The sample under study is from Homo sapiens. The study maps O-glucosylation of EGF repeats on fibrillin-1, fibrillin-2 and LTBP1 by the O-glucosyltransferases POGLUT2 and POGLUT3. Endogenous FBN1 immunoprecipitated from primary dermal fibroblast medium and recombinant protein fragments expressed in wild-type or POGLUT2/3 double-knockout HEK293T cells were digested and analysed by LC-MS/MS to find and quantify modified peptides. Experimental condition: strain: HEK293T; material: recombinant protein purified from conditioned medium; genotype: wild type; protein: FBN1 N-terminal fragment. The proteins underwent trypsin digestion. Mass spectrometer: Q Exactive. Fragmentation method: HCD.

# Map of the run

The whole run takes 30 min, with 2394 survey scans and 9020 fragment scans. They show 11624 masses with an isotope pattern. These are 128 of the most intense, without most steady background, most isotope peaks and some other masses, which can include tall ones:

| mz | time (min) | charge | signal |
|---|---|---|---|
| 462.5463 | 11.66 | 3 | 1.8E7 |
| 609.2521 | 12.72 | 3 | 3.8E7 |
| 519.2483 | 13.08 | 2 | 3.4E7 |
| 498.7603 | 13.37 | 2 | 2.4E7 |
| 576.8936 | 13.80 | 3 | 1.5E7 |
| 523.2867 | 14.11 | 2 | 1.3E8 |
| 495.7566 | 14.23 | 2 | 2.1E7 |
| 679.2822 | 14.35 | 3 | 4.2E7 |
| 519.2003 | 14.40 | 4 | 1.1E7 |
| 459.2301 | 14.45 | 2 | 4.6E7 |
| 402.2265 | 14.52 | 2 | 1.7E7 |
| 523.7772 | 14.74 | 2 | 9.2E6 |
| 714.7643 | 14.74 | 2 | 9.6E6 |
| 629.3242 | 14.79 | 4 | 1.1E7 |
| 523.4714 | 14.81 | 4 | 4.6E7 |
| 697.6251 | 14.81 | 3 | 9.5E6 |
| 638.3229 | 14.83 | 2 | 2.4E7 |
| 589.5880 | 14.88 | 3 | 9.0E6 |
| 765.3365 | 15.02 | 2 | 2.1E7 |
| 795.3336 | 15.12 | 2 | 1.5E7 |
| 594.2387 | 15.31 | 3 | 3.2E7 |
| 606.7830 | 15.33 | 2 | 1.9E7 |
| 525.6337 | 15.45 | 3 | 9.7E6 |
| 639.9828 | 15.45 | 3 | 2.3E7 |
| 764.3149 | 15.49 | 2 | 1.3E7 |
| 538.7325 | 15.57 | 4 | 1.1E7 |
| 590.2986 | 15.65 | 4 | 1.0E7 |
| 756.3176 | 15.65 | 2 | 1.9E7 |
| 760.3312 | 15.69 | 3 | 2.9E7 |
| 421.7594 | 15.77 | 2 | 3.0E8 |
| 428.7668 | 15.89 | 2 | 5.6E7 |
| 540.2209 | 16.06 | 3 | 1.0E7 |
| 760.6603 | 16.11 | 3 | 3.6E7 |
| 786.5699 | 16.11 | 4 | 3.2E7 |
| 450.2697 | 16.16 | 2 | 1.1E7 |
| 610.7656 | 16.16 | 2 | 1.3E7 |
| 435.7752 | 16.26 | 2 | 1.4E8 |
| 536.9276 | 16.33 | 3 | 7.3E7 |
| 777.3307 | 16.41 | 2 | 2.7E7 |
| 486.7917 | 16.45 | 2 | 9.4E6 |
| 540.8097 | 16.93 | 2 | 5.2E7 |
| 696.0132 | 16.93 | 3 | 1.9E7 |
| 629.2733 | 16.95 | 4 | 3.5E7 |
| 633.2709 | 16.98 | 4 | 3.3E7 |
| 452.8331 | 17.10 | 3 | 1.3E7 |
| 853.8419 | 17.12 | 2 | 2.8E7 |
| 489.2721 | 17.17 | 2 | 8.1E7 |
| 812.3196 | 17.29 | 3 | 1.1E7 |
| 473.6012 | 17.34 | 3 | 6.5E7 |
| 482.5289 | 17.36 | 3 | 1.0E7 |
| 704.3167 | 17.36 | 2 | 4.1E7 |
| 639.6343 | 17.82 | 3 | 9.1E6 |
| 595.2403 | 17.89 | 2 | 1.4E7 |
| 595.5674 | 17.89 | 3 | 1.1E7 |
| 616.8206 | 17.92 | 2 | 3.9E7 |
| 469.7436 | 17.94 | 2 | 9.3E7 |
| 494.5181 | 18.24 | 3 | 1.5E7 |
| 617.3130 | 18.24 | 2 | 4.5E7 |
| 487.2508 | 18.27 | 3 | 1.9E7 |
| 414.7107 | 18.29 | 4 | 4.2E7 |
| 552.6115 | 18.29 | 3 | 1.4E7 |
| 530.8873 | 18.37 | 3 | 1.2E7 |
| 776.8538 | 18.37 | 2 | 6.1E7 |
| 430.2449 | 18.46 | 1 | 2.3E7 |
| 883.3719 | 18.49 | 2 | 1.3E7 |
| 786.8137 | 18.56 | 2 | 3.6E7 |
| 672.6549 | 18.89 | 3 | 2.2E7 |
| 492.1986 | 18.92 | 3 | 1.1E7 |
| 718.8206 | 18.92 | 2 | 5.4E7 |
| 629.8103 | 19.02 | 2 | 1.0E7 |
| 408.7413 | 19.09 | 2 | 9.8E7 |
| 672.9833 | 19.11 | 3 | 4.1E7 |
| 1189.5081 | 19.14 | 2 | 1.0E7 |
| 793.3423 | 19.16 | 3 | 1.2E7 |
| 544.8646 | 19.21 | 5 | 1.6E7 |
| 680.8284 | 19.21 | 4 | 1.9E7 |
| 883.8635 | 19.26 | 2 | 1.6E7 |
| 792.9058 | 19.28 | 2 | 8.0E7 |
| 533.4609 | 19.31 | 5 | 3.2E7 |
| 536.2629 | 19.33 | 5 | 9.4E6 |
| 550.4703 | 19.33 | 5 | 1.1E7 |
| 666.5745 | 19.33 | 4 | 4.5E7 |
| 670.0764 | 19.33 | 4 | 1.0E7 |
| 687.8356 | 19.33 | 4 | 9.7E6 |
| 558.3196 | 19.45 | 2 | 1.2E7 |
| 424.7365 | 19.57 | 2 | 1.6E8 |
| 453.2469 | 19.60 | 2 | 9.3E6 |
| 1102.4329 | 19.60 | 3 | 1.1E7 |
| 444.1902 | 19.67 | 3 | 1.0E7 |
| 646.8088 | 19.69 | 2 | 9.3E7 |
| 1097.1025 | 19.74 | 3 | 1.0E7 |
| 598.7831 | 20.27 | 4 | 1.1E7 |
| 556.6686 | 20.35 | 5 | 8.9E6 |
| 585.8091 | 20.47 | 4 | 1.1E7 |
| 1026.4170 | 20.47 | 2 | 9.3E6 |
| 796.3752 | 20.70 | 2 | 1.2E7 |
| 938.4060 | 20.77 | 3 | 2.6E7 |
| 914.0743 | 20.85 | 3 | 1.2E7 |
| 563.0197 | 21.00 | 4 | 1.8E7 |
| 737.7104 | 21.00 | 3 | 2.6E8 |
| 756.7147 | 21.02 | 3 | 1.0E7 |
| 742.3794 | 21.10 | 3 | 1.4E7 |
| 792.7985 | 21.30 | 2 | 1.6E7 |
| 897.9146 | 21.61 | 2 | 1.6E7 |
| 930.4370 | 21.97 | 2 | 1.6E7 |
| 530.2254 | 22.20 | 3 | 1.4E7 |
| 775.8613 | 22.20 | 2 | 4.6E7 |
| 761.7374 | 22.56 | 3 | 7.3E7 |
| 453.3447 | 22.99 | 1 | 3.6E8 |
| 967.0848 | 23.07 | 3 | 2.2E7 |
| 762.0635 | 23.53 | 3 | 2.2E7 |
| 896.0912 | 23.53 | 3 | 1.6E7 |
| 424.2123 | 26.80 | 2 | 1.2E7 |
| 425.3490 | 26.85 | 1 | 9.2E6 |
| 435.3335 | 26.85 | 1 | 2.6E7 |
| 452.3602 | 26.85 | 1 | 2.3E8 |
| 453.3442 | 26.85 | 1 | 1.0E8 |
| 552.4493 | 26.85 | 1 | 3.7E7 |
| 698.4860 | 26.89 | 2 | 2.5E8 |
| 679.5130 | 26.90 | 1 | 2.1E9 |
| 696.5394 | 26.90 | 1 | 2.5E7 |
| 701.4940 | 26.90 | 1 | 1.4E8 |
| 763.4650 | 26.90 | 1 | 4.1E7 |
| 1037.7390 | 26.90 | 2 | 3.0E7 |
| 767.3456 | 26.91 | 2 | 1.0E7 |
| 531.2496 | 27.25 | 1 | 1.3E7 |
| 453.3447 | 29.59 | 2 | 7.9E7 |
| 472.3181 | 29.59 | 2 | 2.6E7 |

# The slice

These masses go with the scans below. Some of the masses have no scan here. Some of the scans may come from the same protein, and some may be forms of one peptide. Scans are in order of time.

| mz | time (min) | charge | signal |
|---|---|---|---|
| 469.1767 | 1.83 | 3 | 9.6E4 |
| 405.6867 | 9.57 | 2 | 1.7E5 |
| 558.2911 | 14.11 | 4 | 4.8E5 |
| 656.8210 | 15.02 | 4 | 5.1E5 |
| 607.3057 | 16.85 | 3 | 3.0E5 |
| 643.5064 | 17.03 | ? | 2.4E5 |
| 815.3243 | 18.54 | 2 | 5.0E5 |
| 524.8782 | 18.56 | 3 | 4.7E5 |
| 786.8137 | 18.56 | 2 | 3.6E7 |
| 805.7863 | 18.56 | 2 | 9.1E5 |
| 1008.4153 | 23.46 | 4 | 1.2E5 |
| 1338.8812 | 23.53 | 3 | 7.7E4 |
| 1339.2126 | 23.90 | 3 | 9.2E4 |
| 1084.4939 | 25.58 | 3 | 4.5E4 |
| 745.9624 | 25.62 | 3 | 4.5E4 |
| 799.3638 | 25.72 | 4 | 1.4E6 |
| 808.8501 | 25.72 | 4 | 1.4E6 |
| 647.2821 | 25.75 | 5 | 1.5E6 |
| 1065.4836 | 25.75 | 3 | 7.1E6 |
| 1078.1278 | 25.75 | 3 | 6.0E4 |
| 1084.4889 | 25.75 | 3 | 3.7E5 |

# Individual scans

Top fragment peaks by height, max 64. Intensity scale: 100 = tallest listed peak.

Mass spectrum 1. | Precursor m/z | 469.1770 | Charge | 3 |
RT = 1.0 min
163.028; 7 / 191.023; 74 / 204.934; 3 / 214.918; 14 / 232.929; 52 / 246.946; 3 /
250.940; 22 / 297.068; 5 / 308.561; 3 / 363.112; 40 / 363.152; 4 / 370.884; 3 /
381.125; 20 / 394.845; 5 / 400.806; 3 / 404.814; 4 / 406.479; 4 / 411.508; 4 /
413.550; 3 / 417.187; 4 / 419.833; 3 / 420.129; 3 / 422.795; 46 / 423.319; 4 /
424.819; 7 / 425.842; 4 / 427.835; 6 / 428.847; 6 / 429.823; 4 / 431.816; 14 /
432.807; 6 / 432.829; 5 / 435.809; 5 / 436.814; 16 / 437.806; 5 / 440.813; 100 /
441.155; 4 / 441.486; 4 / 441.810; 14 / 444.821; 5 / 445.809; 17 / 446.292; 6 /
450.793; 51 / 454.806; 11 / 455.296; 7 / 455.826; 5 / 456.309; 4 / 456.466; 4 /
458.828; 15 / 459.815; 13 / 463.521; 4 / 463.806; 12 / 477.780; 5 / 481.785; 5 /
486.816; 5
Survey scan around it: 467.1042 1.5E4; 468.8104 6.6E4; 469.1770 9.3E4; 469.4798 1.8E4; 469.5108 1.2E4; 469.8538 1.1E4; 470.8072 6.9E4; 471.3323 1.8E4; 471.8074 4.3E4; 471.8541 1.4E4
Peptide candidates: unknown

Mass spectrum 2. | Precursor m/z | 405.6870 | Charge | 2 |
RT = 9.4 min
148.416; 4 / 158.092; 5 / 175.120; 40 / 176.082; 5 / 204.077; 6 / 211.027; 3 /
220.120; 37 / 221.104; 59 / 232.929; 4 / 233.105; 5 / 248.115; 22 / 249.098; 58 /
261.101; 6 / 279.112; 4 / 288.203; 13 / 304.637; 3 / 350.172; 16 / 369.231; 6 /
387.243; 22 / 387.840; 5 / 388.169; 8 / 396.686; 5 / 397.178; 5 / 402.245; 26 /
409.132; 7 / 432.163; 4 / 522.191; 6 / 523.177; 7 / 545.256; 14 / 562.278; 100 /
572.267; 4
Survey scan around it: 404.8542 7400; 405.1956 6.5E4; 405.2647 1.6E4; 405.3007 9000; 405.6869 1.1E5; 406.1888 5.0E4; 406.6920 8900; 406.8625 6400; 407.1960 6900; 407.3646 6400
Peptide candidates:
- [Gln->pyro-Glu]-QHVAGC[Carbamidomethyl]R, fair, 65%
Protein: DNA damage up-regulated protein (CTBP1-DT, C0HM98), if the peptide is right
Fragment ions:
148.416; 4 = unassigned / 158.092; 5 = y1-NH3 / 175.120; 40 = y1 / 176.082; 5 = unassigned / 204.077; 6 = unassigned / 211.027; 3 = unassigned /
220.120; 37 = unassigned / 221.104; 59 = a2 / 232.929; 4 = unassigned / 233.105; 5 = unassigned / 248.115; 22 = unassigned / 249.098; 58 = b2 /
261.101; 6 = unassigned / 279.112; 4 = unassigned / 288.203; 13 = unassigned / 304.637; 3 = unassigned / 350.172; 16 = y6++ / 369.231; 6 = unassigned /
387.243; 22 = unassigned / 387.840; 5 = unassigned / 388.169; 8 = unassigned / 396.686; 5 = precursor-H2O++ / 397.178; 5 = precursor-NH3++ / 402.245; 26 = unassigned /
409.132; 7 = unassigned / 432.163; 4 = unassigned / 522.191; 6 = unassigned / 523.177; 7 = unassigned / 545.256; 14 = y5-NH3 / 562.278; 100 = y5 /
572.267; 4 = unassigned

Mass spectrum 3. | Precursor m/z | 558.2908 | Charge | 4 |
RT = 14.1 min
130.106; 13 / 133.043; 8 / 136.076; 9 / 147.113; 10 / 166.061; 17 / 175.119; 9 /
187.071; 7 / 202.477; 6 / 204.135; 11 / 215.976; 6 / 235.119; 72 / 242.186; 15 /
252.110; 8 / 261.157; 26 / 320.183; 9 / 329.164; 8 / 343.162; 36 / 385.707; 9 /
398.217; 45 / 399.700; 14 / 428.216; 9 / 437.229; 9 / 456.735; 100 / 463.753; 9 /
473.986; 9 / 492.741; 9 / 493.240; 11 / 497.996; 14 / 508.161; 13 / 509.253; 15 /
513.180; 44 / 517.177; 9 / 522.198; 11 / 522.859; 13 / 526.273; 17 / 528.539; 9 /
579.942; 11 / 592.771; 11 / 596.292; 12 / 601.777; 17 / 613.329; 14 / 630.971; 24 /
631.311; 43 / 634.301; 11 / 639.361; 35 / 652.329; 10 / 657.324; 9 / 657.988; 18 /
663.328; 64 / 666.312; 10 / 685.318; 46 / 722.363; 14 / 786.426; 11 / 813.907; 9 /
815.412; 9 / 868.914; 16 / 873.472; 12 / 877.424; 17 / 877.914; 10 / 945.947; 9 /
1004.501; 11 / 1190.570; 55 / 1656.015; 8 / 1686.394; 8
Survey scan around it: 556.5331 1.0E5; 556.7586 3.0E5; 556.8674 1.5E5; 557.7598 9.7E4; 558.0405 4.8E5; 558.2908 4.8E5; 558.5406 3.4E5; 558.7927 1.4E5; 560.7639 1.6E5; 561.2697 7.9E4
Peptide candidates:
- IKPHQGQHIGEMSFLQHNK with an M+1 precursor, firm, 99%
Protein: Vascular endothelial growth factor A, long form (VEGFA, P15692)
Fragment ions:
130.106; 13 = unassigned / 133.043; 8 = unassigned / 136.076; 9 = unassigned / 147.113; 10 = y1 / 166.061; 17 = unassigned / 175.119; 9 = unassigned /
187.071; 7 = unassigned / 202.477; 6 = unassigned / 204.135; 11 = unassigned / 215.976; 6 = unassigned / 235.119; 72 = unassigned / 242.186; 15 = b2 /
252.110; 8 = unassigned / 261.157; 26 = y2 / 320.183; 9 = y5++ / 329.164; 8 = unassigned / 343.162; 36 = unassigned / 385.707; 9 = unassigned /
398.217; 45 = y3 / 399.700; 14 = unassigned / 428.216; 9 = unassigned / 437.229; 9 = y7++ / 456.735; 100 = unassigned / 463.753; 9 = b8++ /
473.986; 9 = unassigned / 492.741; 9 = unassigned / 493.240; 11 = unassigned / 497.996; 14 = unassigned / 508.161; 13 = unassigned / 509.253; 15 = y4-NH3 /
513.180; 44 = unassigned / 517.177; 9 = unassigned / 522.198; 11 = unassigned / 522.859; 13 = unassigned / 526.273; 17 = y4 / 528.539; 9 = unassigned /
579.942; 11 = unassigned / 592.771; 11 = unassigned / 596.292; 12 = unassigned / 601.777; 17 = unassigned / 613.329; 14 = b11++ / 630.971; 24 = y16+++ /
631.311; 43 = y16+++ isotope / 634.301; 11 = unassigned / 639.361; 35 = y5 / 652.329; 10 = y11++ / 657.324; 9 = unassigned / 657.988; 18 = unassigned /
663.328; 64 = y17+++ / 666.312; 10 = unassigned / 685.318; 46 = int PHQGQH / 722.363; 14 = b13++ / 786.426; 11 = y6 / 813.907; 9 = unassigned /
815.412; 9 = unassigned / 868.914; 16 = y15-NH3++ / 873.472; 12 = y7 / 877.424; 17 = y15++ / 877.914; 10 = unassigned / 945.947; 9 = y16++ /
1004.501; 11 = y8 / 1190.570; 55 = y10 / 1656.015; 8 = unassigned / 1686.394; 8 = unassigned

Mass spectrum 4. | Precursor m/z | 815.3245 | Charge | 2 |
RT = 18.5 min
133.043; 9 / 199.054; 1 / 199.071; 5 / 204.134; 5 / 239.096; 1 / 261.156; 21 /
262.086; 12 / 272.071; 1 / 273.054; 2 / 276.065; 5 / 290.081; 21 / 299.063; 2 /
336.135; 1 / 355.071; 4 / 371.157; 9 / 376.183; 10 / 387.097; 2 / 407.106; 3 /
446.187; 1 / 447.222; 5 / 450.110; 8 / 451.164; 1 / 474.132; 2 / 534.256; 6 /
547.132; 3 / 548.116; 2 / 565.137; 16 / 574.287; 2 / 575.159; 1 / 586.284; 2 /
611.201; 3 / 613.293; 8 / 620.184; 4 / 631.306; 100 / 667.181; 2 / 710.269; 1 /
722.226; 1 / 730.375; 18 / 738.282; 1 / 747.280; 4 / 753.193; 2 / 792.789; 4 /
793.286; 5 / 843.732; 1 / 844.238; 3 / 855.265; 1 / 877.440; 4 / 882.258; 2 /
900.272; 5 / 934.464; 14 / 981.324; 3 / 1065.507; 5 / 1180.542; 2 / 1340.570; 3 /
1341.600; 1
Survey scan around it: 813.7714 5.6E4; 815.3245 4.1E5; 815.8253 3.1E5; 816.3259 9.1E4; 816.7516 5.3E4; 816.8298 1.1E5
Peptide candidates:
- C[Carbamidomethyl]EC[Carbamidomethyl]DMGFVPSADGK[Carbamidomethyl], fair, 70%
Protein: Fibrillin-1 (FBN1, P35555), if the peptide is right
Fragment ions:
133.043; 9 = a1 / 199.054; 1 = unassigned / 199.071; 5 = unassigned / 204.134; 5 = y1 / 239.096; 1 = unassigned / 261.156; 21 = y2 /
262.086; 12 = a2 / 272.071; 1 = b2-H2O / 273.054; 2 = unassigned / 276.065; 5 = int C[Carbamidomethyl]D / 290.081; 21 = b2 / 299.063; 2 = unassigned /
336.135; 1 = int MGF / 355.071; 4 = unassigned / 371.157; 9 = int PSAD / 376.183; 10 = y3 / 387.097; 2 = unassigned / 407.106; 3 = int C[Carbamidomethyl]DM /
446.187; 1 = unassigned / 447.222; 5 = y4 / 450.110; 8 = b3 / 451.164; 1 = int DMGF / 474.132; 2 = unassigned / 534.256; 6 = y5 /
547.132; 3 = b4-H2O / 548.116; 2 = unassigned / 565.137; 16 = b4 / 574.287; 2 = unassigned / 575.159; 1 = unassigned / 586.284; 2 = unassigned /
611.201; 3 = unassigned / 613.293; 8 = y6-H2O / 620.184; 4 = unassigned / 631.306; 100 = y6 / 667.181; 2 = unassigned / 710.269; 1 = unassigned /
722.226; 1 = unassigned / 730.375; 18 = y7 / 738.282; 1 = unassigned / 747.280; 4 = unassigned / 753.193; 2 = b6 / 792.789; 4 = unassigned /
793.286; 5 = unassigned / 843.732; 1 = unassigned / 844.238; 3 = unassigned / 855.265; 1 = unassigned / 877.440; 4 = y8 / 882.258; 2 = b7-H2O /
900.272; 5 = b7 / 934.464; 14 = y9 / 981.324; 3 = b8-H2O / 1065.507; 5 = y10 / 1180.542; 2 = y11 / 1340.570; 3 = y12 /
1341.600; 1 = unassigned

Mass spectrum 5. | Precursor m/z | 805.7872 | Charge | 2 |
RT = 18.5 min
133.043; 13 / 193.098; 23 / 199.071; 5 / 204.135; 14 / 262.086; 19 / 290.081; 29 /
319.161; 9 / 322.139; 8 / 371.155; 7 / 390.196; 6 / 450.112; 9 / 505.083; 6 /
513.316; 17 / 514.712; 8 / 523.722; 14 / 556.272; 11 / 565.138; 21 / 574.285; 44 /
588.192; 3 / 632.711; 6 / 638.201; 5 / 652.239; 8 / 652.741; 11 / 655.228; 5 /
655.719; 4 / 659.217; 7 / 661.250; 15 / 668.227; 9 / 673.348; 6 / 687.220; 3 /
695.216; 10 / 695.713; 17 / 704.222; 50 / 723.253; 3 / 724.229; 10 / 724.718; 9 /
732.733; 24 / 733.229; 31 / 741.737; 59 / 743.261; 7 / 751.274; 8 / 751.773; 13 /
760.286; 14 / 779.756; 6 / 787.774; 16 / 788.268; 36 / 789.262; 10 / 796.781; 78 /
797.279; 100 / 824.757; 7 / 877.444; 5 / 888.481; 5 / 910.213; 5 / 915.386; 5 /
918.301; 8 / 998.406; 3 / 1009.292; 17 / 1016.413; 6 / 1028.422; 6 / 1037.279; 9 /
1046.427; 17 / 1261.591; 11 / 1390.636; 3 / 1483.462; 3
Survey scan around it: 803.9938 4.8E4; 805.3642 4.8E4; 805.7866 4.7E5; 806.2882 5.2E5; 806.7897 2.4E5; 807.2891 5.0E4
Peptide candidates: unidentified

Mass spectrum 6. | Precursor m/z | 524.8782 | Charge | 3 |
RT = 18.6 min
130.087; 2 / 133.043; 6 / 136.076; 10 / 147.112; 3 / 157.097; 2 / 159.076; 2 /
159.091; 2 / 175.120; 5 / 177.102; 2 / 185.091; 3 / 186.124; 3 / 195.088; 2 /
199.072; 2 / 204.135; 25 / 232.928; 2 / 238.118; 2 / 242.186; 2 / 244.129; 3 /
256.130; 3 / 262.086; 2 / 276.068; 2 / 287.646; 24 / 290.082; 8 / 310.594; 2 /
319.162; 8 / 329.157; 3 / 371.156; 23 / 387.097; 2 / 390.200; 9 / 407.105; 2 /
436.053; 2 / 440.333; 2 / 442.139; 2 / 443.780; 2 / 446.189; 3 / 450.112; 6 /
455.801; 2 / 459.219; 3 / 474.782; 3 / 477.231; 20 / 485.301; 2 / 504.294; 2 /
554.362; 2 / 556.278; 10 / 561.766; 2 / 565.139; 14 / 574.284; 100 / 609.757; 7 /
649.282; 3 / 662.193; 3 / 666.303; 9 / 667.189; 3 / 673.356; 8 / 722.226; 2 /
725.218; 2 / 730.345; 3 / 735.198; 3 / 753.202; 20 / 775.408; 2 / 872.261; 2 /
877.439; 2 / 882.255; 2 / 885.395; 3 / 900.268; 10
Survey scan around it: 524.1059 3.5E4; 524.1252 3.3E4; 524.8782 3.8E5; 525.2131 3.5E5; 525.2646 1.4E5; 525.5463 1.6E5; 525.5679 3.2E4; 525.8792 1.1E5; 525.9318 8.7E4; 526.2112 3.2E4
Peptide candidates:
- C[Carbamidomethyl]EC[Carbamidomethyl]DMGFVPSADGK, firm, 99%
Protein: Fibrillin-1 (FBN1, P35555)
Fragment ions:
130.087; 2 = y1-NH3 / 133.043; 6 = a1 / 136.076; 10 = unassigned / 147.112; 3 = y1 / 157.097; 2 = int PS-CO / 159.076; 2 = int SA /
159.091; 2 = unassigned / 175.120; 5 = unassigned / 177.102; 2 = unassigned / 185.091; 3 = int PS / 186.124; 3 = y2-H2O / 195.088; 2 = unassigned /
199.072; 2 = unassigned / 204.135; 25 = y2 / 232.928; 2 = unassigned / 238.118; 2 = int PSA-H2O / 242.186; 2 = unassigned / 244.129; 3 = unassigned /
256.130; 3 = int PSA / 262.086; 2 = a2 / 276.068; 2 = int C[Carbamidomethyl]D / 287.646; 24 = y6++ / 290.082; 8 = b2 / 310.594; 2 = unassigned /
319.162; 8 = y3 / 329.157; 3 = unassigned / 371.156; 23 = int PSAD / 387.097; 2 = unassigned / 390.200; 9 = y4 / 407.105; 2 = int C[Carbamidomethyl]DM /
436.053; 2 = unassigned / 440.333; 2 = unassigned / 442.139; 2 = unassigned / 443.780; 2 = unassigned / 446.189; 3 = unassigned / 450.112; 6 = b3 /
455.801; 2 = unassigned / 459.219; 3 = y5-H2O / 474.782; 3 = unassigned / 477.231; 20 = y5 / 485.301; 2 = unassigned / 504.294; 2 = unassigned /
554.362; 2 = unassigned / 556.278; 10 = y6-H2O / 561.766; 2 = unassigned / 565.139; 14 = b4 / 574.284; 100 = y6 / 609.757; 7 = unassigned /
649.282; 3 = unassigned / 662.193; 3 = unassigned / 666.303; 9 = unassigned / 667.189; 3 = unassigned / 673.356; 8 = y7 / 722.226; 2 = unassigned /
725.218; 2 = unassigned / 730.345; 3 = unassigned / 735.198; 3 = unassigned / 753.202; 20 = b6 / 775.408; 2 = unassigned / 872.261; 2 = unassigned /
877.439; 2 = y9 / 882.255; 2 = b7-H2O / 885.395; 3 = unassigned / 900.268; 10 = b7

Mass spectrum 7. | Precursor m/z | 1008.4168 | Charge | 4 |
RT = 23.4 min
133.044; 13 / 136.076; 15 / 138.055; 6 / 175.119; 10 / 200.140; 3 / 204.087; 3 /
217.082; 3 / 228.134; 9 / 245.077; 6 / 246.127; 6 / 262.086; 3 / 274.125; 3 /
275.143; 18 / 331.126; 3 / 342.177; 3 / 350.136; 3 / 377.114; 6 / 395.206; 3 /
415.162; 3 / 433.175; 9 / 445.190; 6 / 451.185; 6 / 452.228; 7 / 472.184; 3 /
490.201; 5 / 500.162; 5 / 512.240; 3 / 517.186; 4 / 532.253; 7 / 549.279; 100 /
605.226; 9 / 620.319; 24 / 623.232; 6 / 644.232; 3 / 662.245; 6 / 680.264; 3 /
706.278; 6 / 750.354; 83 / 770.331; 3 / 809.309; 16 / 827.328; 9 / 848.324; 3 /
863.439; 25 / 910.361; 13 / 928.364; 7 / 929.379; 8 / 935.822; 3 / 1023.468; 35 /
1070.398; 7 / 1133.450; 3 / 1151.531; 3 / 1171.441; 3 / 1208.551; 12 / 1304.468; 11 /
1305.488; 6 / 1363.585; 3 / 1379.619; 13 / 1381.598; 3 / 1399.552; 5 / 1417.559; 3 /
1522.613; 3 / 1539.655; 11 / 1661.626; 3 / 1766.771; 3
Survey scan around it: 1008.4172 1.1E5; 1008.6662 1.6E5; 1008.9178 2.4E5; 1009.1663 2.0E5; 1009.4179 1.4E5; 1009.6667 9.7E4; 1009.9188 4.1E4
Peptide candidates: unassigned

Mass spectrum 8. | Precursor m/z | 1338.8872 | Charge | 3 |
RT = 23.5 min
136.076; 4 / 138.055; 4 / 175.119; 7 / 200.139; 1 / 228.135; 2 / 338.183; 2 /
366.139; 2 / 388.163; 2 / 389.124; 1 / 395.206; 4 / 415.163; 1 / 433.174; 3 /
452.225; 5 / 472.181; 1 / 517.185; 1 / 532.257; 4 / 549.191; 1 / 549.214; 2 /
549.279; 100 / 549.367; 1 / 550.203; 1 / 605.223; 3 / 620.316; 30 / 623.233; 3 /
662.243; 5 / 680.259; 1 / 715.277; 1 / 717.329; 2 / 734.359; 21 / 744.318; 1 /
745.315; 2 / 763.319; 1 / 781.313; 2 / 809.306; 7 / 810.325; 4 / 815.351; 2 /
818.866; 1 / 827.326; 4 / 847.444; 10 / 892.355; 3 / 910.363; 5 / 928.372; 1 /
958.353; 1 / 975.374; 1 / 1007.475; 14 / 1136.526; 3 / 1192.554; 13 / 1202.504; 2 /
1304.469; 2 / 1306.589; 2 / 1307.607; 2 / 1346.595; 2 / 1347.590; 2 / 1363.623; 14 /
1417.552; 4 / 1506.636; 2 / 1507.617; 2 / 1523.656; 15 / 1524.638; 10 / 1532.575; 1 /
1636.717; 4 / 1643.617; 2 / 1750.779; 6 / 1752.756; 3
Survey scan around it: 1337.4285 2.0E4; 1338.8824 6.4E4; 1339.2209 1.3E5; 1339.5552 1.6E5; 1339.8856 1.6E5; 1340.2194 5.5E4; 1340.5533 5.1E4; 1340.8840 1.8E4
Peptide candidates:
- EGYTGDGFTC[Carbamidomethyl]TDLDEC[Carbamidomethyl]SENLNLC[Carbamidomethyl]GNGQC[Carbamidomethyl]LNAPGGYR, firm, 99%
Protein: Fibrillin-1 (FBN1, P35555)
Fragment ions:
136.076; 4 = immonium Y / 138.055; 4 = unassigned / 175.119; 7 = y1 / 200.139; 1 = int NL-CO / 228.135; 2 = int NL / 338.183; 2 = y2 /
366.139; 2 = unassigned / 388.163; 2 = int NLC[Carbamidomethyl] / 389.124; 1 = int C[Carbamidomethyl]GNG / 395.206; 4 = y3 / 415.163; 1 = unassigned / 433.174; 3 = b4-H2O /
452.225; 5 = y4 / 472.181; 1 = unassigned / 517.185; 1 = unassigned / 532.257; 4 = y5-NH3 / 549.191; 1 = unassigned / 549.214; 2 = unassigned /
549.279; 100 = y5 / 549.367; 1 = unassigned / 550.203; 1 = unassigned / 605.223; 3 = b6-H2O / 620.316; 30 = y6 / 623.233; 3 = b6 /
662.243; 5 = b7-H2O / 680.259; 1 = b7 / 715.277; 1 = unassigned / 717.329; 2 = y7-NH3 / 734.359; 21 = y7 / 744.318; 1 = unassigned /
745.315; 2 = unassigned / 763.319; 1 = unassigned / 781.313; 2 = unassigned / 809.306; 7 = b8-H2O / 810.325; 4 = unassigned / 815.351; 2 = unassigned /
818.866; 1 = y15++ / 827.326; 4 = b8 / 847.444; 10 = y8 / 892.355; 3 = unassigned / 910.363; 5 = b9-H2O / 928.372; 1 = b9 /
958.353; 1 = unassigned / 975.374; 1 = unassigned / 1007.475; 14 = y9 / 1136.526; 3 = unassigned / 1192.554; 13 = y11 / 1202.504; 2 = unassigned /
1304.469; 2 = b12 / 1306.589; 2 = y12 / 1307.607; 2 = unassigned / 1346.595; 2 = y13-NH3 / 1347.590; 2 = y24-NH3++ / 1363.623; 14 = y13 /
1417.552; 4 = b13 / 1506.636; 2 = y14-NH3 / 1507.617; 2 = unassigned / 1523.656; 15 = y14 / 1524.638; 10 = unassigned / 1532.575; 1 = b14 /
1636.717; 4 = y15 / 1643.617; 2 = b15-H2O / 1750.779; 6 = y16 / 1752.756; 3 = unassigned

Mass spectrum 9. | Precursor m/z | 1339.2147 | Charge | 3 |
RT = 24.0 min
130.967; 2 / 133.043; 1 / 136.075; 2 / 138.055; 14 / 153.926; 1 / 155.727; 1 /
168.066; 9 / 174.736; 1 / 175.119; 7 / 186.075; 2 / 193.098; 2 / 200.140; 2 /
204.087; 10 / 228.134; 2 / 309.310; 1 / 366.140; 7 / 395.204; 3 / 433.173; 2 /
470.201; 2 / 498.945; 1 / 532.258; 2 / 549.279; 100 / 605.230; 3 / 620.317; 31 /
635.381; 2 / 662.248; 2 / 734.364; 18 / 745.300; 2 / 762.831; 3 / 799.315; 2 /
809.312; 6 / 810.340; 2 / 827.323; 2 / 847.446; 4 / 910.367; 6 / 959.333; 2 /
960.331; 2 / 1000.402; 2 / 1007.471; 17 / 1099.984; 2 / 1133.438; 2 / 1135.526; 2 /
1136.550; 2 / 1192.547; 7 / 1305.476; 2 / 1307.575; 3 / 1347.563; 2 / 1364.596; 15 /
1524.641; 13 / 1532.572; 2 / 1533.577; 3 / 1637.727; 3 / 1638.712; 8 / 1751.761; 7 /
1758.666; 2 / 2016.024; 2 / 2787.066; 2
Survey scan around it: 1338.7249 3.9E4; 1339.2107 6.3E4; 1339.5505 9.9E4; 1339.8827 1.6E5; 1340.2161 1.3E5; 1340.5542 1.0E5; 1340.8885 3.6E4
Relative to scan 8, this peptide measures about 0.98 Da heavier. Shared peaks include scan 8's y1, y3, y5, y6, y7, y8, y9 and y11. Shifted by that mass: scan 8's y12 to 1307.575, y13 to 1364.596, y14 to 1524.641, y15 to 1637.727, y16 to 1751.761.
Peptide candidates:
- EGYTGDGFTC[Carbamidomethyl]TDLDEC[Carbamidomethyl]SENLNLC[Carbamidomethyl]GN[Deamidated]GQC[Carbamidomethyl]LNAPGGYR, good, 90%
Protein: Fibrillin-1 (FBN1, P35555)
Fragment ions:
130.967; 2 = unassigned / 133.043; 1 = immonium C(cam) / 136.075; 2 = immonium Y / 138.055; 14 = unassigned / 153.926; 1 = unassigned / 155.727; 1 = unassigned /
168.066; 9 = unassigned / 174.736; 1 = unassigned / 175.119; 7 = y1 / 186.075; 2 = unassigned / 193.098; 2 = unassigned / 200.140; 2 = int NL-CO /
204.087; 10 = unassigned / 228.134; 2 = int NL / 309.310; 1 = unassigned / 366.140; 7 = unassigned / 395.204; 3 = y3 / 433.173; 2 = b4-H2O /
470.201; 2 = unassigned / 498.945; 1 = unassigned / 532.258; 2 = y5-NH3 / 549.279; 100 = y5 / 605.230; 3 = b6-H2O / 620.317; 31 = y6 /
635.381; 2 = unassigned / 662.248; 2 = b7-H2O / 734.364; 18 = y7 / 745.300; 2 = unassigned / 762.831; 3 = y14++ / 799.315; 2 = unassigned /
809.312; 6 = b8-H2O / 810.340; 2 = unassigned / 827.323; 2 = b8 / 847.446; 4 = y8 / 910.367; 6 = b9-H2O / 959.333; 2 = unassigned /
960.331; 2 = unassigned / 1000.402; 2 = unassigned / 1007.471; 17 = y9 / 1099.984; 2 = unassigned / 1133.438; 2 = unassigned / 1135.526; 2 = y10 /
1136.550; 2 = unassigned / 1192.547; 7 = y11 / 1305.476; 2 = unassigned / 1307.575; 3 = y12 / 1347.563; 2 = y13-NH3 / 1364.596; 15 = y13 /
1524.641; 13 = y14 / 1532.572; 2 = b14 / 1533.577; 3 = b14 isotope / 1637.727; 3 = y15 / 1638.712; 8 = unassigned / 1751.761; 7 = y16 /
1758.666; 2 = unassigned / 2016.024; 2 = unassigned / 2787.066; 2 = unassigned

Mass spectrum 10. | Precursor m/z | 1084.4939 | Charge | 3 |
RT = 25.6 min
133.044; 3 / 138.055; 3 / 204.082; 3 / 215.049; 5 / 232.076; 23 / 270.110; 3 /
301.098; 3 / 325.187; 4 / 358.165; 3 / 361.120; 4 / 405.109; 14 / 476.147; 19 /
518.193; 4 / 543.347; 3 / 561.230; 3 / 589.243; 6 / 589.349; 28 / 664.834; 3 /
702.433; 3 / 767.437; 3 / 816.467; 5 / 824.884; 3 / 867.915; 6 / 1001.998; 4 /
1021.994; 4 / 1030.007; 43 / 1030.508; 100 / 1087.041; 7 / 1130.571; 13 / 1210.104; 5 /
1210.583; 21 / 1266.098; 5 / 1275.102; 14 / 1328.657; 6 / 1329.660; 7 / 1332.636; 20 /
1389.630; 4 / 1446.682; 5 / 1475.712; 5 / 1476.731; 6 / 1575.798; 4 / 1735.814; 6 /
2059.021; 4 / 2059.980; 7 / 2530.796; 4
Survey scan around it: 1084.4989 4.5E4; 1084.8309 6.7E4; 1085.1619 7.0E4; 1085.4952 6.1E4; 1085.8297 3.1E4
Peptide candidates:
- AC[Carbamidomethyl]EDIDEC[Carbamidomethyl]SLPNIC[Carbamidomethyl]VFGTC[Carbamidomethyl]H[Carbamidomethyl]NLPGLFR, tentative, 40%
Protein: Fibrillin-1 (FBN1, P35555), if the peptide is right
Fragment ions:
133.044; 3 = immonium C(cam) / 138.055; 3 = unassigned / 204.082; 3 = a2 / 215.049; 5 = unassigned / 232.076; 23 = b2 / 270.110; 3 = unassigned /
301.098; 3 = unassigned / 325.187; 4 = int LPN / 358.165; 3 = int EDI / 361.120; 4 = b3 / 405.109; 14 = int C[Carbamidomethyl]ED / 476.147; 19 = b4 /
518.193; 4 = int C[Carbamidomethyl]EDI / 543.347; 3 = unassigned / 561.230; 3 = unassigned / 589.243; 6 = unassigned / 589.349; 28 = y5 / 664.834; 3 = y11++ /
702.433; 3 = y6 / 767.437; 3 = unassigned / 816.467; 5 = unassigned / 824.884; 3 = unassigned / 867.915; 6 = y14++ / 1001.998; 4 = unassigned /
1021.994; 4 = unassigned / 1030.007; 43 = y17++ / 1030.508; 100 = y17++ isotope / 1087.041; 7 = unassigned / 1130.571; 13 = unassigned / 1210.104; 5 = unassigned /
1210.583; 21 = unassigned / 1266.098; 5 = y21-NH3++ / 1275.102; 14 = unassigned / 1328.657; 6 = y11 / 1329.660; 7 = y11 isotope / 1332.636; 20 = unassigned /
1389.630; 4 = unassigned / 1446.682; 5 = unassigned / 1475.712; 5 = unassigned / 1476.731; 6 = unassigned / 1575.798; 4 = unassigned / 1735.814; 6 = unassigned /
2059.021; 4 = y17 / 2059.980; 7 = unassigned / 2530.796; 4 = unassigned

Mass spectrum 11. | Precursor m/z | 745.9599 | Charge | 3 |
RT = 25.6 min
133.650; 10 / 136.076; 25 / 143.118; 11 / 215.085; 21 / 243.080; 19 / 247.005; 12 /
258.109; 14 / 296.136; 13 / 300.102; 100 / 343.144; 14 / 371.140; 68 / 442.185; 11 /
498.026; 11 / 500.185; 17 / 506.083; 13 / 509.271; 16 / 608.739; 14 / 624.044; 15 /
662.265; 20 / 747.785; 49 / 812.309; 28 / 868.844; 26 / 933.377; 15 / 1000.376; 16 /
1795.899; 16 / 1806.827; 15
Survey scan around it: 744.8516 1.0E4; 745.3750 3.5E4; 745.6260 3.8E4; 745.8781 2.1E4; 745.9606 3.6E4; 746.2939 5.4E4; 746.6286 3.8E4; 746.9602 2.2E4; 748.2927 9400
Peptide candidates:
- C[Pyro-carbamidomethyl]VGAELEYDSEHSDWHGFD, tentative, 40%
Protein: Adipose-secreted signaling protein (ADISSP, Q9GZN8), if the peptide is right
Fragment ions:
133.650; 10 = unassigned / 136.076; 25 = immonium Y / 143.118; 11 = unassigned / 215.085; 21 = a2 / 243.080; 19 = b2 / 247.005; 12 = unassigned /
258.109; 14 = int GAE / 296.136; 13 = unassigned / 300.102; 100 = b3 / 343.144; 14 = a4 / 371.140; 68 = b4 / 442.185; 11 = unassigned /
498.026; 11 = unassigned / 500.185; 17 = b5 / 506.083; 13 = unassigned / 509.271; 16 = unassigned / 608.739; 14 = y10++ / 624.044; 15 = unassigned /
662.265; 20 = unassigned / 747.785; 49 = y12++ / 812.309; 28 = y13++ / 868.844; 26 = y14++ / 933.377; 15 = y15++ / 1000.376; 16 = y8 /
1795.899; 16 = unassigned / 1806.827; 15 = unassigned

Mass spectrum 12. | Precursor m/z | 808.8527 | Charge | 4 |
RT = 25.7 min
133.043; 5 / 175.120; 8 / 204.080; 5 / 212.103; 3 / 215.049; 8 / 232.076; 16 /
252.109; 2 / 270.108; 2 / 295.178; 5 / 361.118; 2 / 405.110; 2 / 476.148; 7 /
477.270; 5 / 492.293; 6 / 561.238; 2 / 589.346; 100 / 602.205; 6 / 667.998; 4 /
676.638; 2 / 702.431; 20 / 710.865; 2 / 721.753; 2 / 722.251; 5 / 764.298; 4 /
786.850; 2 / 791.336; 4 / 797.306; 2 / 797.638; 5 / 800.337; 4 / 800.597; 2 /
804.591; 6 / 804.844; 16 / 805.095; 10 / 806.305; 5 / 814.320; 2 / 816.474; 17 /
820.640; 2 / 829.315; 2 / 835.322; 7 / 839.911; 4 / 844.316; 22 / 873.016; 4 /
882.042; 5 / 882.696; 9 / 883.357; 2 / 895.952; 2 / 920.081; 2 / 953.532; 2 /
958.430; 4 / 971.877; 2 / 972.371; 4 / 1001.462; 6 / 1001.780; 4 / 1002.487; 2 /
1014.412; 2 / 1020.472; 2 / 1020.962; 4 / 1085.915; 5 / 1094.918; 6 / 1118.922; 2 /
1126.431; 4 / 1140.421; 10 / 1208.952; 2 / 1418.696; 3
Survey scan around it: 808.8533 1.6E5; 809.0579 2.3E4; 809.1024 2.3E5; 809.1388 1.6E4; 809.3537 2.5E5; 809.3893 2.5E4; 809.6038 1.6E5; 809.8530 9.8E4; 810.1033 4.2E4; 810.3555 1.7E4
Peptide candidates:
- AC[Carbamidomethyl]EDIDEC[Carbamidomethyl]SLPNIC[Carbamidomethyl]VFGTC[Carbamidomethyl]HNLPGLFR with a potassium ion in place of a proton (+37.956 Da) (unlocalised), good, 90%
Protein: Fibrillin-1 (FBN1, P35555)
Fragment ions:
133.043; 5 = immonium C(cam) / 175.120; 8 = y1 / 204.080; 5 = a2 / 212.103; 3 = int PN / 215.049; 8 = unassigned / 232.076; 16 = b2 /
252.109; 2 = int HN / 270.108; 2 = unassigned / 295.178; 5 = y5++ / 361.118; 2 = b3 / 405.110; 2 = int C[Carbamidomethyl]ED / 476.148; 7 = b4 /
477.270; 5 = y8++ / 492.293; 6 = y4 / 561.238; 2 = unassigned / 589.346; 100 = y5 / 602.205; 6 = unassigned / 667.998; 4 = y17+++ /
676.638; 2 = unassigned / 702.431; 20 = y6 / 710.865; 2 = unassigned / 721.753; 2 = unassigned / 722.251; 5 = unassigned / 764.298; 4 = unassigned /
786.850; 2 = unassigned / 791.336; 4 = unassigned / 797.306; 2 = unassigned / 797.638; 5 = unassigned / 800.337; 4 = unassigned / 800.597; 2 = unassigned /
804.591; 6 = precursor-NH3++++ / 804.844; 16 = precursor-NH3++++ isotope / 805.095; 10 = precursor-NH3++++ 2nd isotope / 806.305; 5 = unassigned / 814.320; 2 = unassigned / 816.474; 17 = y7 /
820.640; 2 = unassigned / 829.315; 2 = unassigned / 835.322; 7 = unassigned / 839.911; 4 = unassigned / 844.316; 22 = unassigned / 873.016; 4 = unassigned /
882.042; 5 = unassigned / 882.696; 9 = unassigned / 883.357; 2 = unassigned / 895.952; 2 = y15++ / 920.081; 2 = unassigned / 953.532; 2 = y8 /
958.430; 4 = unassigned / 971.877; 2 = unassigned / 972.371; 4 = unassigned / 1001.462; 6 = unassigned / 1001.780; 4 = unassigned / 1002.487; 2 = unassigned /
1014.412; 2 = unassigned / 1020.472; 2 = unassigned / 1020.962; 4 = unassigned / 1085.915; 5 = unassigned / 1094.918; 6 = unassigned / 1118.922; 2 = unassigned /
1126.431; 4 = unassigned / 1140.421; 10 = unassigned / 1208.952; 2 = b20++ / 1418.696; 3 = y12

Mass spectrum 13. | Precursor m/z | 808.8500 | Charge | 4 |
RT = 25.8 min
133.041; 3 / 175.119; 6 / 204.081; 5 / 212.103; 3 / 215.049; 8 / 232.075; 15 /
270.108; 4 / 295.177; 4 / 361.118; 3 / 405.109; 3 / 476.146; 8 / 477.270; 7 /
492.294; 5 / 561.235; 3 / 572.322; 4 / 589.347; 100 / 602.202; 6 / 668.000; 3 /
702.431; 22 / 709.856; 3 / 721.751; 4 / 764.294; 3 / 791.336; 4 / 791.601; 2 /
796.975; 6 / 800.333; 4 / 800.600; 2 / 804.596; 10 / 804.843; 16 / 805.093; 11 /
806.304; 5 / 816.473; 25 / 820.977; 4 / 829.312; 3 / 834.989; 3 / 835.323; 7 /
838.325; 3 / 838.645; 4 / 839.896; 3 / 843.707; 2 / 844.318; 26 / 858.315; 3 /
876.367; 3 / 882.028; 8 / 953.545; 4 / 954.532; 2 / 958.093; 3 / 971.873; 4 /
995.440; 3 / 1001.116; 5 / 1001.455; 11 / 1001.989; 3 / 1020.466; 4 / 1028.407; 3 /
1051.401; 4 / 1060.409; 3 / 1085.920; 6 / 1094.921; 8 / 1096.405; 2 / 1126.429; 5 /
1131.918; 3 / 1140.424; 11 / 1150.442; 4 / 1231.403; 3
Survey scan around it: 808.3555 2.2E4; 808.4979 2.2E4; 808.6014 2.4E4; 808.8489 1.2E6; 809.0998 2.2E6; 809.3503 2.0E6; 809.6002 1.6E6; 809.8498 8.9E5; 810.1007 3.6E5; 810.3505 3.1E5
Peptide candidates:
- AC[Carbamidomethyl]EDIDEC[Carbamidomethyl]SLPNIC[Carbamidomethyl]VFGTC[Carbamidomethyl]HNLPGLFR plus a potassium ion in place of a proton (+37.956 Da), site not determined, tentative, 40%
Protein: Fibrillin-1 (FBN1, P35555), if the peptide is right
Fragment ions:
133.041; 3 = unassigned / 175.119; 6 = y1 / 204.081; 5 = a2 / 212.103; 3 = int PN / 215.049; 8 = unassigned / 232.075; 15 = b2 /
270.108; 4 = unassigned / 295.177; 4 = y5++ / 361.118; 3 = b3 / 405.109; 3 = int C[Carbamidomethyl]ED / 476.146; 8 = b4 / 477.270; 7 = y8++ /
492.294; 5 = y4 / 561.235; 3 = unassigned / 572.322; 4 = y5-NH3 / 589.347; 100 = y5 / 602.202; 6 = unassigned / 668.000; 3 = y17+++ /
702.431; 22 = y6 / 709.856; 3 = y12++ / 721.751; 4 = unassigned / 764.294; 3 = unassigned / 791.336; 4 = unassigned / 791.601; 2 = unassigned /
796.975; 6 = unassigned / 800.333; 4 = unassigned / 800.600; 2 = unassigned / 804.596; 10 = precursor-NH3++++ / 804.843; 16 = precursor-NH3++++ isotope / 805.093; 11 = precursor-NH3++++ 2nd isotope /
806.304; 5 = unassigned / 816.473; 25 = y7 / 820.977; 4 = unassigned / 829.312; 3 = unassigned / 834.989; 3 = unassigned / 835.323; 7 = unassigned /
838.325; 3 = unassigned / 838.645; 4 = unassigned / 839.896; 3 = unassigned / 843.707; 2 = y21+++ / 844.318; 26 = unassigned / 858.315; 3 = unassigned /
876.367; 3 = unassigned / 882.028; 8 = unassigned / 953.545; 4 = unassigned / 954.532; 2 = unassigned / 958.093; 3 = y24+++ / 971.873; 4 = unassigned /
995.440; 3 = unassigned / 1001.116; 5 = y25+++ / 1001.455; 11 = y25+++ isotope / 1001.989; 3 = unassigned / 1020.466; 4 = unassigned / 1028.407; 3 = unassigned /
1051.401; 4 = unassigned / 1060.409; 3 = unassigned / 1085.920; 6 = unassigned / 1094.921; 8 = unassigned / 1096.405; 2 = unassigned / 1126.429; 5 = unassigned /
1131.918; 3 = unassigned / 1140.424; 11 = unassigned / 1150.442; 4 = unassigned / 1231.403; 3 = b10

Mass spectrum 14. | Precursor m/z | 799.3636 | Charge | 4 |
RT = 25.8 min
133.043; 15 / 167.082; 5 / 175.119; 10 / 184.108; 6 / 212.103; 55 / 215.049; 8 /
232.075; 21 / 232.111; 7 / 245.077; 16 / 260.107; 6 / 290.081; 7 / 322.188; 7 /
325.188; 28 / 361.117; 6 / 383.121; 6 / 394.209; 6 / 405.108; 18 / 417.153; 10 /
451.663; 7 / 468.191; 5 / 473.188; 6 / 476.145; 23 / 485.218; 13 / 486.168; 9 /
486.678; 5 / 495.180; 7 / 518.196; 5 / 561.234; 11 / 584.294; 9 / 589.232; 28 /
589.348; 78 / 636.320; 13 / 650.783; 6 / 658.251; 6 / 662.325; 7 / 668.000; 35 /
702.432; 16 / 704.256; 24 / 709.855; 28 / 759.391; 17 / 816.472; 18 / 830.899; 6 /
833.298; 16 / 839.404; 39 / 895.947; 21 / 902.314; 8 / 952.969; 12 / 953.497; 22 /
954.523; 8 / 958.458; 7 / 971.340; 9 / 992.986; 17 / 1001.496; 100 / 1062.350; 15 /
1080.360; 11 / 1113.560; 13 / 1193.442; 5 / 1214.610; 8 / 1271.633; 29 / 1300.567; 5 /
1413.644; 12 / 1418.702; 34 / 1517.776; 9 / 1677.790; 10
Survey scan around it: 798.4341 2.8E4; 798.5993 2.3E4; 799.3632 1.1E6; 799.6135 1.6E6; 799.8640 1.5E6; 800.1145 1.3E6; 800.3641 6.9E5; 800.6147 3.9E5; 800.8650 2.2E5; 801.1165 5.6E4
Relative to scan 12, the neutral mass is about 37.96 Da lighter. Recurring here: scan 12's b4, y1, y5, y6, y7, y12, y15++ and y17+++.
Peptide candidates:
- AC[Carbamidomethyl]EDIDEC[Carbamidomethyl]SLPNIC[Carbamidomethyl]VFGTC[Carbamidomethyl]HNLPGLFR, firm, 99%
Protein: Fibrillin-1 (FBN1, P35555)
Fragment ions:
133.043; 15 = immonium C(cam) / 167.082; 5 = unassigned / 175.119; 10 = y1 / 184.108; 6 = int PN-CO / 212.103; 55 = int PN / 215.049; 8 = unassigned /
232.075; 21 = b2 / 232.111; 7 = int C[Carbamidomethyl]V-CO / 245.077; 16 = int ED / 260.107; 6 = int C[Carbamidomethyl]V / 290.081; 7 = int C[Carbamidomethyl]E / 322.188; 7 = y2 /
325.188; 28 = int LPN / 361.117; 6 = b3 / 383.121; 6 = unassigned / 394.209; 6 = unassigned / 405.108; 18 = int C[Carbamidomethyl]ED / 417.153; 10 = unassigned /
451.663; 7 = unassigned / 468.191; 5 = unassigned / 473.188; 6 = int EDID / 476.145; 23 = b4 / 485.218; 13 = int PNIC[Carbamidomethyl] / 486.168; 9 = unassigned /
486.678; 5 = unassigned / 495.180; 7 = unassigned / 518.196; 5 = unassigned / 561.234; 11 = a5 / 584.294; 9 = unassigned / 589.232; 28 = b5 /
589.348; 78 = y5 / 636.320; 13 = y11++ / 650.783; 6 = unassigned / 658.251; 6 = unassigned / 662.325; 7 = unassigned / 668.000; 35 = y17+++ /
702.432; 16 = y6 / 704.256; 24 = b6 / 709.855; 28 = y12++ / 759.391; 17 = y13++ / 816.472; 18 = y7 / 830.899; 6 = y14-NH3++ /
833.298; 16 = b7 / 839.404; 39 = y14++ / 895.947; 21 = y15++ / 902.314; 8 = unassigned / 952.969; 12 = y16++ / 953.497; 22 = unassigned /
954.523; 8 = unassigned / 958.458; 7 = unassigned / 971.340; 9 = unassigned / 992.986; 17 = y17-NH3++ / 1001.496; 100 = y17++ / 1062.350; 15 = b9-H2O /
1080.360; 11 = b9 / 1113.560; 13 = y9 / 1193.442; 5 = b10 / 1214.610; 8 = y10 / 1271.633; 29 = y11 / 1300.567; 5 = unassigned /
1413.644; 12 = unassigned / 1418.702; 34 = y12 / 1517.776; 9 = y13 / 1677.790; 10 = y14

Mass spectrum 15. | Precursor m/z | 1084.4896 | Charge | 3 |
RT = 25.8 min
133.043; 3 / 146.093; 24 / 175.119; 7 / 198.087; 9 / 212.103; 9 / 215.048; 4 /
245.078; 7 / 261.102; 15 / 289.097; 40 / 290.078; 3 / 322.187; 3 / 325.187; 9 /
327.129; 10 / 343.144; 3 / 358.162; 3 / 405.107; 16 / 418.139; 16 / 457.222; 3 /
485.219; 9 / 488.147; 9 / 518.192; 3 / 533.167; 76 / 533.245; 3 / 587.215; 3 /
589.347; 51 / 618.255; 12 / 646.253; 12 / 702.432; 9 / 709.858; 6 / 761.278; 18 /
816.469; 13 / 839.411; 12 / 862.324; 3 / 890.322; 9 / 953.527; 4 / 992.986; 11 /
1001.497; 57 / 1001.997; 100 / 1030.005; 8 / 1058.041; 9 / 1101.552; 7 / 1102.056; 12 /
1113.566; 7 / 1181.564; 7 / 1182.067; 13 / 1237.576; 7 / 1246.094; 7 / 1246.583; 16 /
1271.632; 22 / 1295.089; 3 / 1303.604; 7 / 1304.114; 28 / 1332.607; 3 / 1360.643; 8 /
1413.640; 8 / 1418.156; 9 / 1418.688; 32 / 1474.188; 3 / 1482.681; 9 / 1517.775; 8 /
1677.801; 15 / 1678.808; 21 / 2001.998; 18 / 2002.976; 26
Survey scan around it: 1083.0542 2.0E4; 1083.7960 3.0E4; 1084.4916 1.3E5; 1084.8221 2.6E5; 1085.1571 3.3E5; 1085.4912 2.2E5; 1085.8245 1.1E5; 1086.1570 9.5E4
Against scan 14, this peptide measures about 57.02 Da heavier. Recurring here: scan 14's y9, y11, y12, y12++, y13, y14, y14++ and y17++. Shifted by that mass: that scan's b2 to 289.097, b3 to 418.139, b4 to 533.167, b5 to 646.253, b6 to 761.278.
Peptide candidates:
- [Carbamidomethyl]-AC[Carbamidomethyl]EDIDEC[Carbamidomethyl]SLPNIC[Carbamidomethyl]VFGTC[Carbamidomethyl]HNLPGLFR, good, 90%
Protein: Fibrillin-1 (FBN1, P35555)
Fragment ions:
133.043; 3 = immonium C(cam) / 146.093; 24 = unassigned / 175.119; 7 = y1 / 198.087; 9 = unassigned / 212.103; 9 = int PN / 215.048; 4 = unassigned /
245.078; 7 = int ED / 261.102; 15 = a2 / 289.097; 40 = b2 / 290.078; 3 = unassigned / 322.187; 3 = y2 / 325.187; 9 = int LPN /
327.129; 10 = unassigned / 343.144; 3 = unassigned / 358.162; 3 = int EDI / 405.107; 16 = int C[Carbamidomethyl]ED / 418.139; 16 = b3 / 457.222; 3 = unassigned /
485.219; 9 = int PNIC[Carbamidomethyl] / 488.147; 9 = unassigned / 518.192; 3 = int C[Carbamidomethyl]EDI / 533.167; 76 = b4 / 533.245; 3 = unassigned / 587.215; 3 = unassigned /
589.347; 51 = y5 / 618.255; 12 = a5 / 646.253; 12 = b5 / 702.432; 9 = y6 / 709.858; 6 = y12++ / 761.278; 18 = b6 /
816.469; 13 = y7 / 839.411; 12 = y14++ / 862.324; 3 = a7 / 890.322; 9 = b7 / 953.527; 4 = y8 / 992.986; 11 = y17-NH3++ /
1001.497; 57 = y17++ / 1001.997; 100 = y17++ isotope / 1030.005; 8 = unassigned / 1058.041; 9 = y18++ / 1101.552; 7 = y19++ / 1102.056; 12 = y19++ isotope /
1113.566; 7 = y9 / 1181.564; 7 = y20++ / 1182.067; 13 = y20++ isotope / 1237.576; 7 = y21-NH3++ / 1246.094; 7 = y21++ / 1246.583; 16 = unassigned /
1271.632; 22 = y11 / 1295.089; 3 = y22-NH3++ / 1303.604; 7 = y22++ / 1304.114; 28 = unassigned / 1332.607; 3 = unassigned / 1360.643; 8 = unassigned /
1413.640; 8 = unassigned / 1418.156; 9 = unassigned / 1418.688; 32 = y12 / 1474.188; 3 = unassigned / 1482.681; 9 = unassigned / 1517.775; 8 = y13 /
1677.801; 15 = y14 / 1678.808; 21 = y14 isotope / 2001.998; 18 = y17 / 2002.976; 26 = unassigned

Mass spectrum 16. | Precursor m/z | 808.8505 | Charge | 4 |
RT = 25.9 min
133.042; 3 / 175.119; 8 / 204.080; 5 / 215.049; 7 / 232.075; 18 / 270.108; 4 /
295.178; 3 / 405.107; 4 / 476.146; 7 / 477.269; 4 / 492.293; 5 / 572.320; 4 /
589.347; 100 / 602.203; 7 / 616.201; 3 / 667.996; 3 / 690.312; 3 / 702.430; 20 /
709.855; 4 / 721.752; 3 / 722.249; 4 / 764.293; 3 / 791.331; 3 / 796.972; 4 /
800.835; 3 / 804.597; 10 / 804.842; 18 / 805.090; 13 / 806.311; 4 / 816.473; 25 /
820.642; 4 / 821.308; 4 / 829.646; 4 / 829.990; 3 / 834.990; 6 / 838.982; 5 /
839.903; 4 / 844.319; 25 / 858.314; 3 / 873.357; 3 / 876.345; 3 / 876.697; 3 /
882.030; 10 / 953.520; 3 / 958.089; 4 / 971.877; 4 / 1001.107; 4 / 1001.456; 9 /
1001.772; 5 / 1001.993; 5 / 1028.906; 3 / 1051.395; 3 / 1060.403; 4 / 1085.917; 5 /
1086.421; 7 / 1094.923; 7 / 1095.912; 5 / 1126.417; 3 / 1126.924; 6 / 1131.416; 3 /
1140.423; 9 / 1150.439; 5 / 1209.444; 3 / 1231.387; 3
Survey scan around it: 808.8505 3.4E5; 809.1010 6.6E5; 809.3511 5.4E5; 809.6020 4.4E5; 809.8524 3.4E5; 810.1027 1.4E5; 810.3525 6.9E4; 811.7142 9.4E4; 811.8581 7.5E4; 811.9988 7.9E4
Peptide candidates:
- AC[Carbamidomethyl]EDIDEC[Carbamidomethyl]SLPNIC[Carbamidomethyl]VFGTC[Carbamidomethyl]HNLPGLFR plus a potassium ion in place of a proton (+37.956 Da), site not determined, tentative, 40%
Protein: Fibrillin-1 (FBN1, P35555), if the peptide is right
Fragment ions:
133.042; 3 = immonium C(cam) / 175.119; 8 = y1 / 204.080; 5 = a2 / 215.049; 7 = unassigned / 232.075; 18 = b2 / 270.108; 4 = unassigned /
295.178; 3 = y5++ / 405.107; 4 = int C[Carbamidomethyl]ED / 476.146; 7 = b4 / 477.269; 4 = y8++ / 492.293; 5 = y4 / 572.320; 4 = y5-NH3 /
589.347; 100 = y5 / 602.203; 7 = unassigned / 616.201; 3 = unassigned / 667.996; 3 = y17+++ / 690.312; 3 = unassigned / 702.430; 20 = y6 /
709.855; 4 = y12++ / 721.752; 3 = unassigned / 722.249; 4 = unassigned / 764.293; 3 = unassigned / 791.331; 3 = unassigned / 796.972; 4 = unassigned /
800.835; 3 = unassigned / 804.597; 10 = precursor-NH3++++ / 804.842; 18 = precursor-NH3++++ isotope / 805.090; 13 = precursor-NH3++++ 2nd isotope / 806.311; 4 = unassigned / 816.473; 25 = y7 /
820.642; 4 = unassigned / 821.308; 4 = unassigned / 829.646; 4 = unassigned / 829.990; 3 = unassigned / 834.990; 6 = unassigned / 838.982; 5 = unassigned /
839.903; 4 = unassigned / 844.319; 25 = unassigned / 858.314; 3 = unassigned / 873.357; 3 = unassigned / 876.345; 3 = unassigned / 876.697; 3 = unassigned /
882.030; 10 = unassigned / 953.520; 3 = unassigned / 958.089; 4 = y24+++ / 971.877; 4 = unassigned / 1001.107; 4 = y25+++ / 1001.456; 9 = unassigned /
1001.772; 5 = unassigned / 1001.993; 5 = unassigned / 1028.906; 3 = unassigned / 1051.395; 3 = unassigned / 1060.403; 4 = unassigned / 1085.917; 5 = unassigned /
1086.421; 7 = unassigned / 1094.923; 7 = unassigned / 1095.912; 5 = unassigned / 1126.417; 3 = unassigned / 1126.924; 6 = unassigned / 1131.416; 3 = unassigned /
1140.423; 9 = unassigned / 1150.439; 5 = unassigned / 1209.444; 3 = unassigned / 1231.387; 3 = unassigned

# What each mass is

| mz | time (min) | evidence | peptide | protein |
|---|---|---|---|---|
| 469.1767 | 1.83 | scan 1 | no label | - |
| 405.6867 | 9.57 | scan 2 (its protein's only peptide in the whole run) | [Gln->pyro-Glu]-QHVAGC[Carbamidomethyl]R (uncertain) | CTBP1-DT, if the peptide is right (rests on one peptide) |
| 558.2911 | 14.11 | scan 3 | IKPHQGQHIGEMSFLQHNK with an M+1 precursor | VEGFA |
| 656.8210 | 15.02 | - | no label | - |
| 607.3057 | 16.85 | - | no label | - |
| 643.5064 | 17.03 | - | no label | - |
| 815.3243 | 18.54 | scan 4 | C[Carbamidomethyl]EC[Carbamidomethyl]DMGFVPSADGK[Carbamidomethyl] (uncertain) | FBN1, if the peptide is right |
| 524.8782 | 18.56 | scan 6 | C[Carbamidomethyl]EC[Carbamidomethyl]DMGFVPSADGK | FBN1 |
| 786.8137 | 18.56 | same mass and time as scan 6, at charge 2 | C[Carbamidomethyl]EC[Carbamidomethyl]DMGFVPSADGK | FBN1 |
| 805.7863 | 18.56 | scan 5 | no label | - |
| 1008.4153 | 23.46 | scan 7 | no label | - |
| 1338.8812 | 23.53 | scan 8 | EGYTGDGFTC[Carbamidomethyl]TDLDEC[Carbamidomethyl]SENLNLC[Carbamidomethyl]GNGQC[Carbamidomethyl]LNAPGGYR | FBN1 |
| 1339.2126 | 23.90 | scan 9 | EGYTGDGFTC[Carbamidomethyl]TDLDEC[Carbamidomethyl]SENLNLC[Carbamidomethyl]GN[Deamidated]GQC[Carbamidomethyl]LNAPGGYR | FBN1 |
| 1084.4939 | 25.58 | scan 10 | AC[Carbamidomethyl]EDIDEC[Carbamidomethyl]SLPNIC[Carbamidomethyl]VFGTC[Carbamidomethyl]H[Carbamidomethyl]NLPGLFR (only a guess) | FBN1, if the peptide is right |
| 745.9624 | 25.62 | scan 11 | C[Pyro-carbamidomethyl]VGAELEYDSEHSDWHGFD (only a guess) | ADISSP, if the peptide is right |
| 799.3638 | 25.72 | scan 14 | AC[Carbamidomethyl]EDIDEC[Carbamidomethyl]SLPNIC[Carbamidomethyl]VFGTC[Carbamidomethyl]HNLPGLFR | FBN1 |
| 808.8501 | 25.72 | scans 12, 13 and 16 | AC[Carbamidomethyl]EDIDEC[Carbamidomethyl]SLPNIC[Carbamidomethyl]VFGTC[Carbamidomethyl]HNLPGLFR + a potassium ion in place of a proton (+37.956 Da) (site open) | FBN1 |
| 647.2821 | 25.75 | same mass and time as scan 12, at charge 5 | AC[Carbamidomethyl]EDIDEC[Carbamidomethyl]SLPNIC[Carbamidomethyl]VFGTC[Carbamidomethyl]HNLPGLFR with a potassium ion in place of a proton (+37.956 Da) (unlocalised) | FBN1 |
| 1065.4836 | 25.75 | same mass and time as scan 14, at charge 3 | AC[Carbamidomethyl]EDIDEC[Carbamidomethyl]SLPNIC[Carbamidomethyl]VFGTC[Carbamidomethyl]HNLPGLFR | FBN1 |
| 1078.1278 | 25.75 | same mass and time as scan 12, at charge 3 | AC[Carbamidomethyl]EDIDEC[Carbamidomethyl]SLPNIC[Carbamidomethyl]VFGTC[Carbamidomethyl]HNLPGLFR plus a potassium ion in place of a proton (+37.956 Da), site not determined | FBN1 |
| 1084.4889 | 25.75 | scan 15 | [Carbamidomethyl]-AC[Carbamidomethyl]EDIDEC[Carbamidomethyl]SLPNIC[Carbamidomethyl]VFGTC[Carbamidomethyl]HNLPGLFR | FBN1 |

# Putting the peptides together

- Scans 6, 8, 9, 12, 14 and 15: 3 peptides of Fibrillin-1 (FBN1, P35555). These scans cover residues 1393-1469 of its 2871 residues. Scans 4, 10, 13 and 16 may belong here too.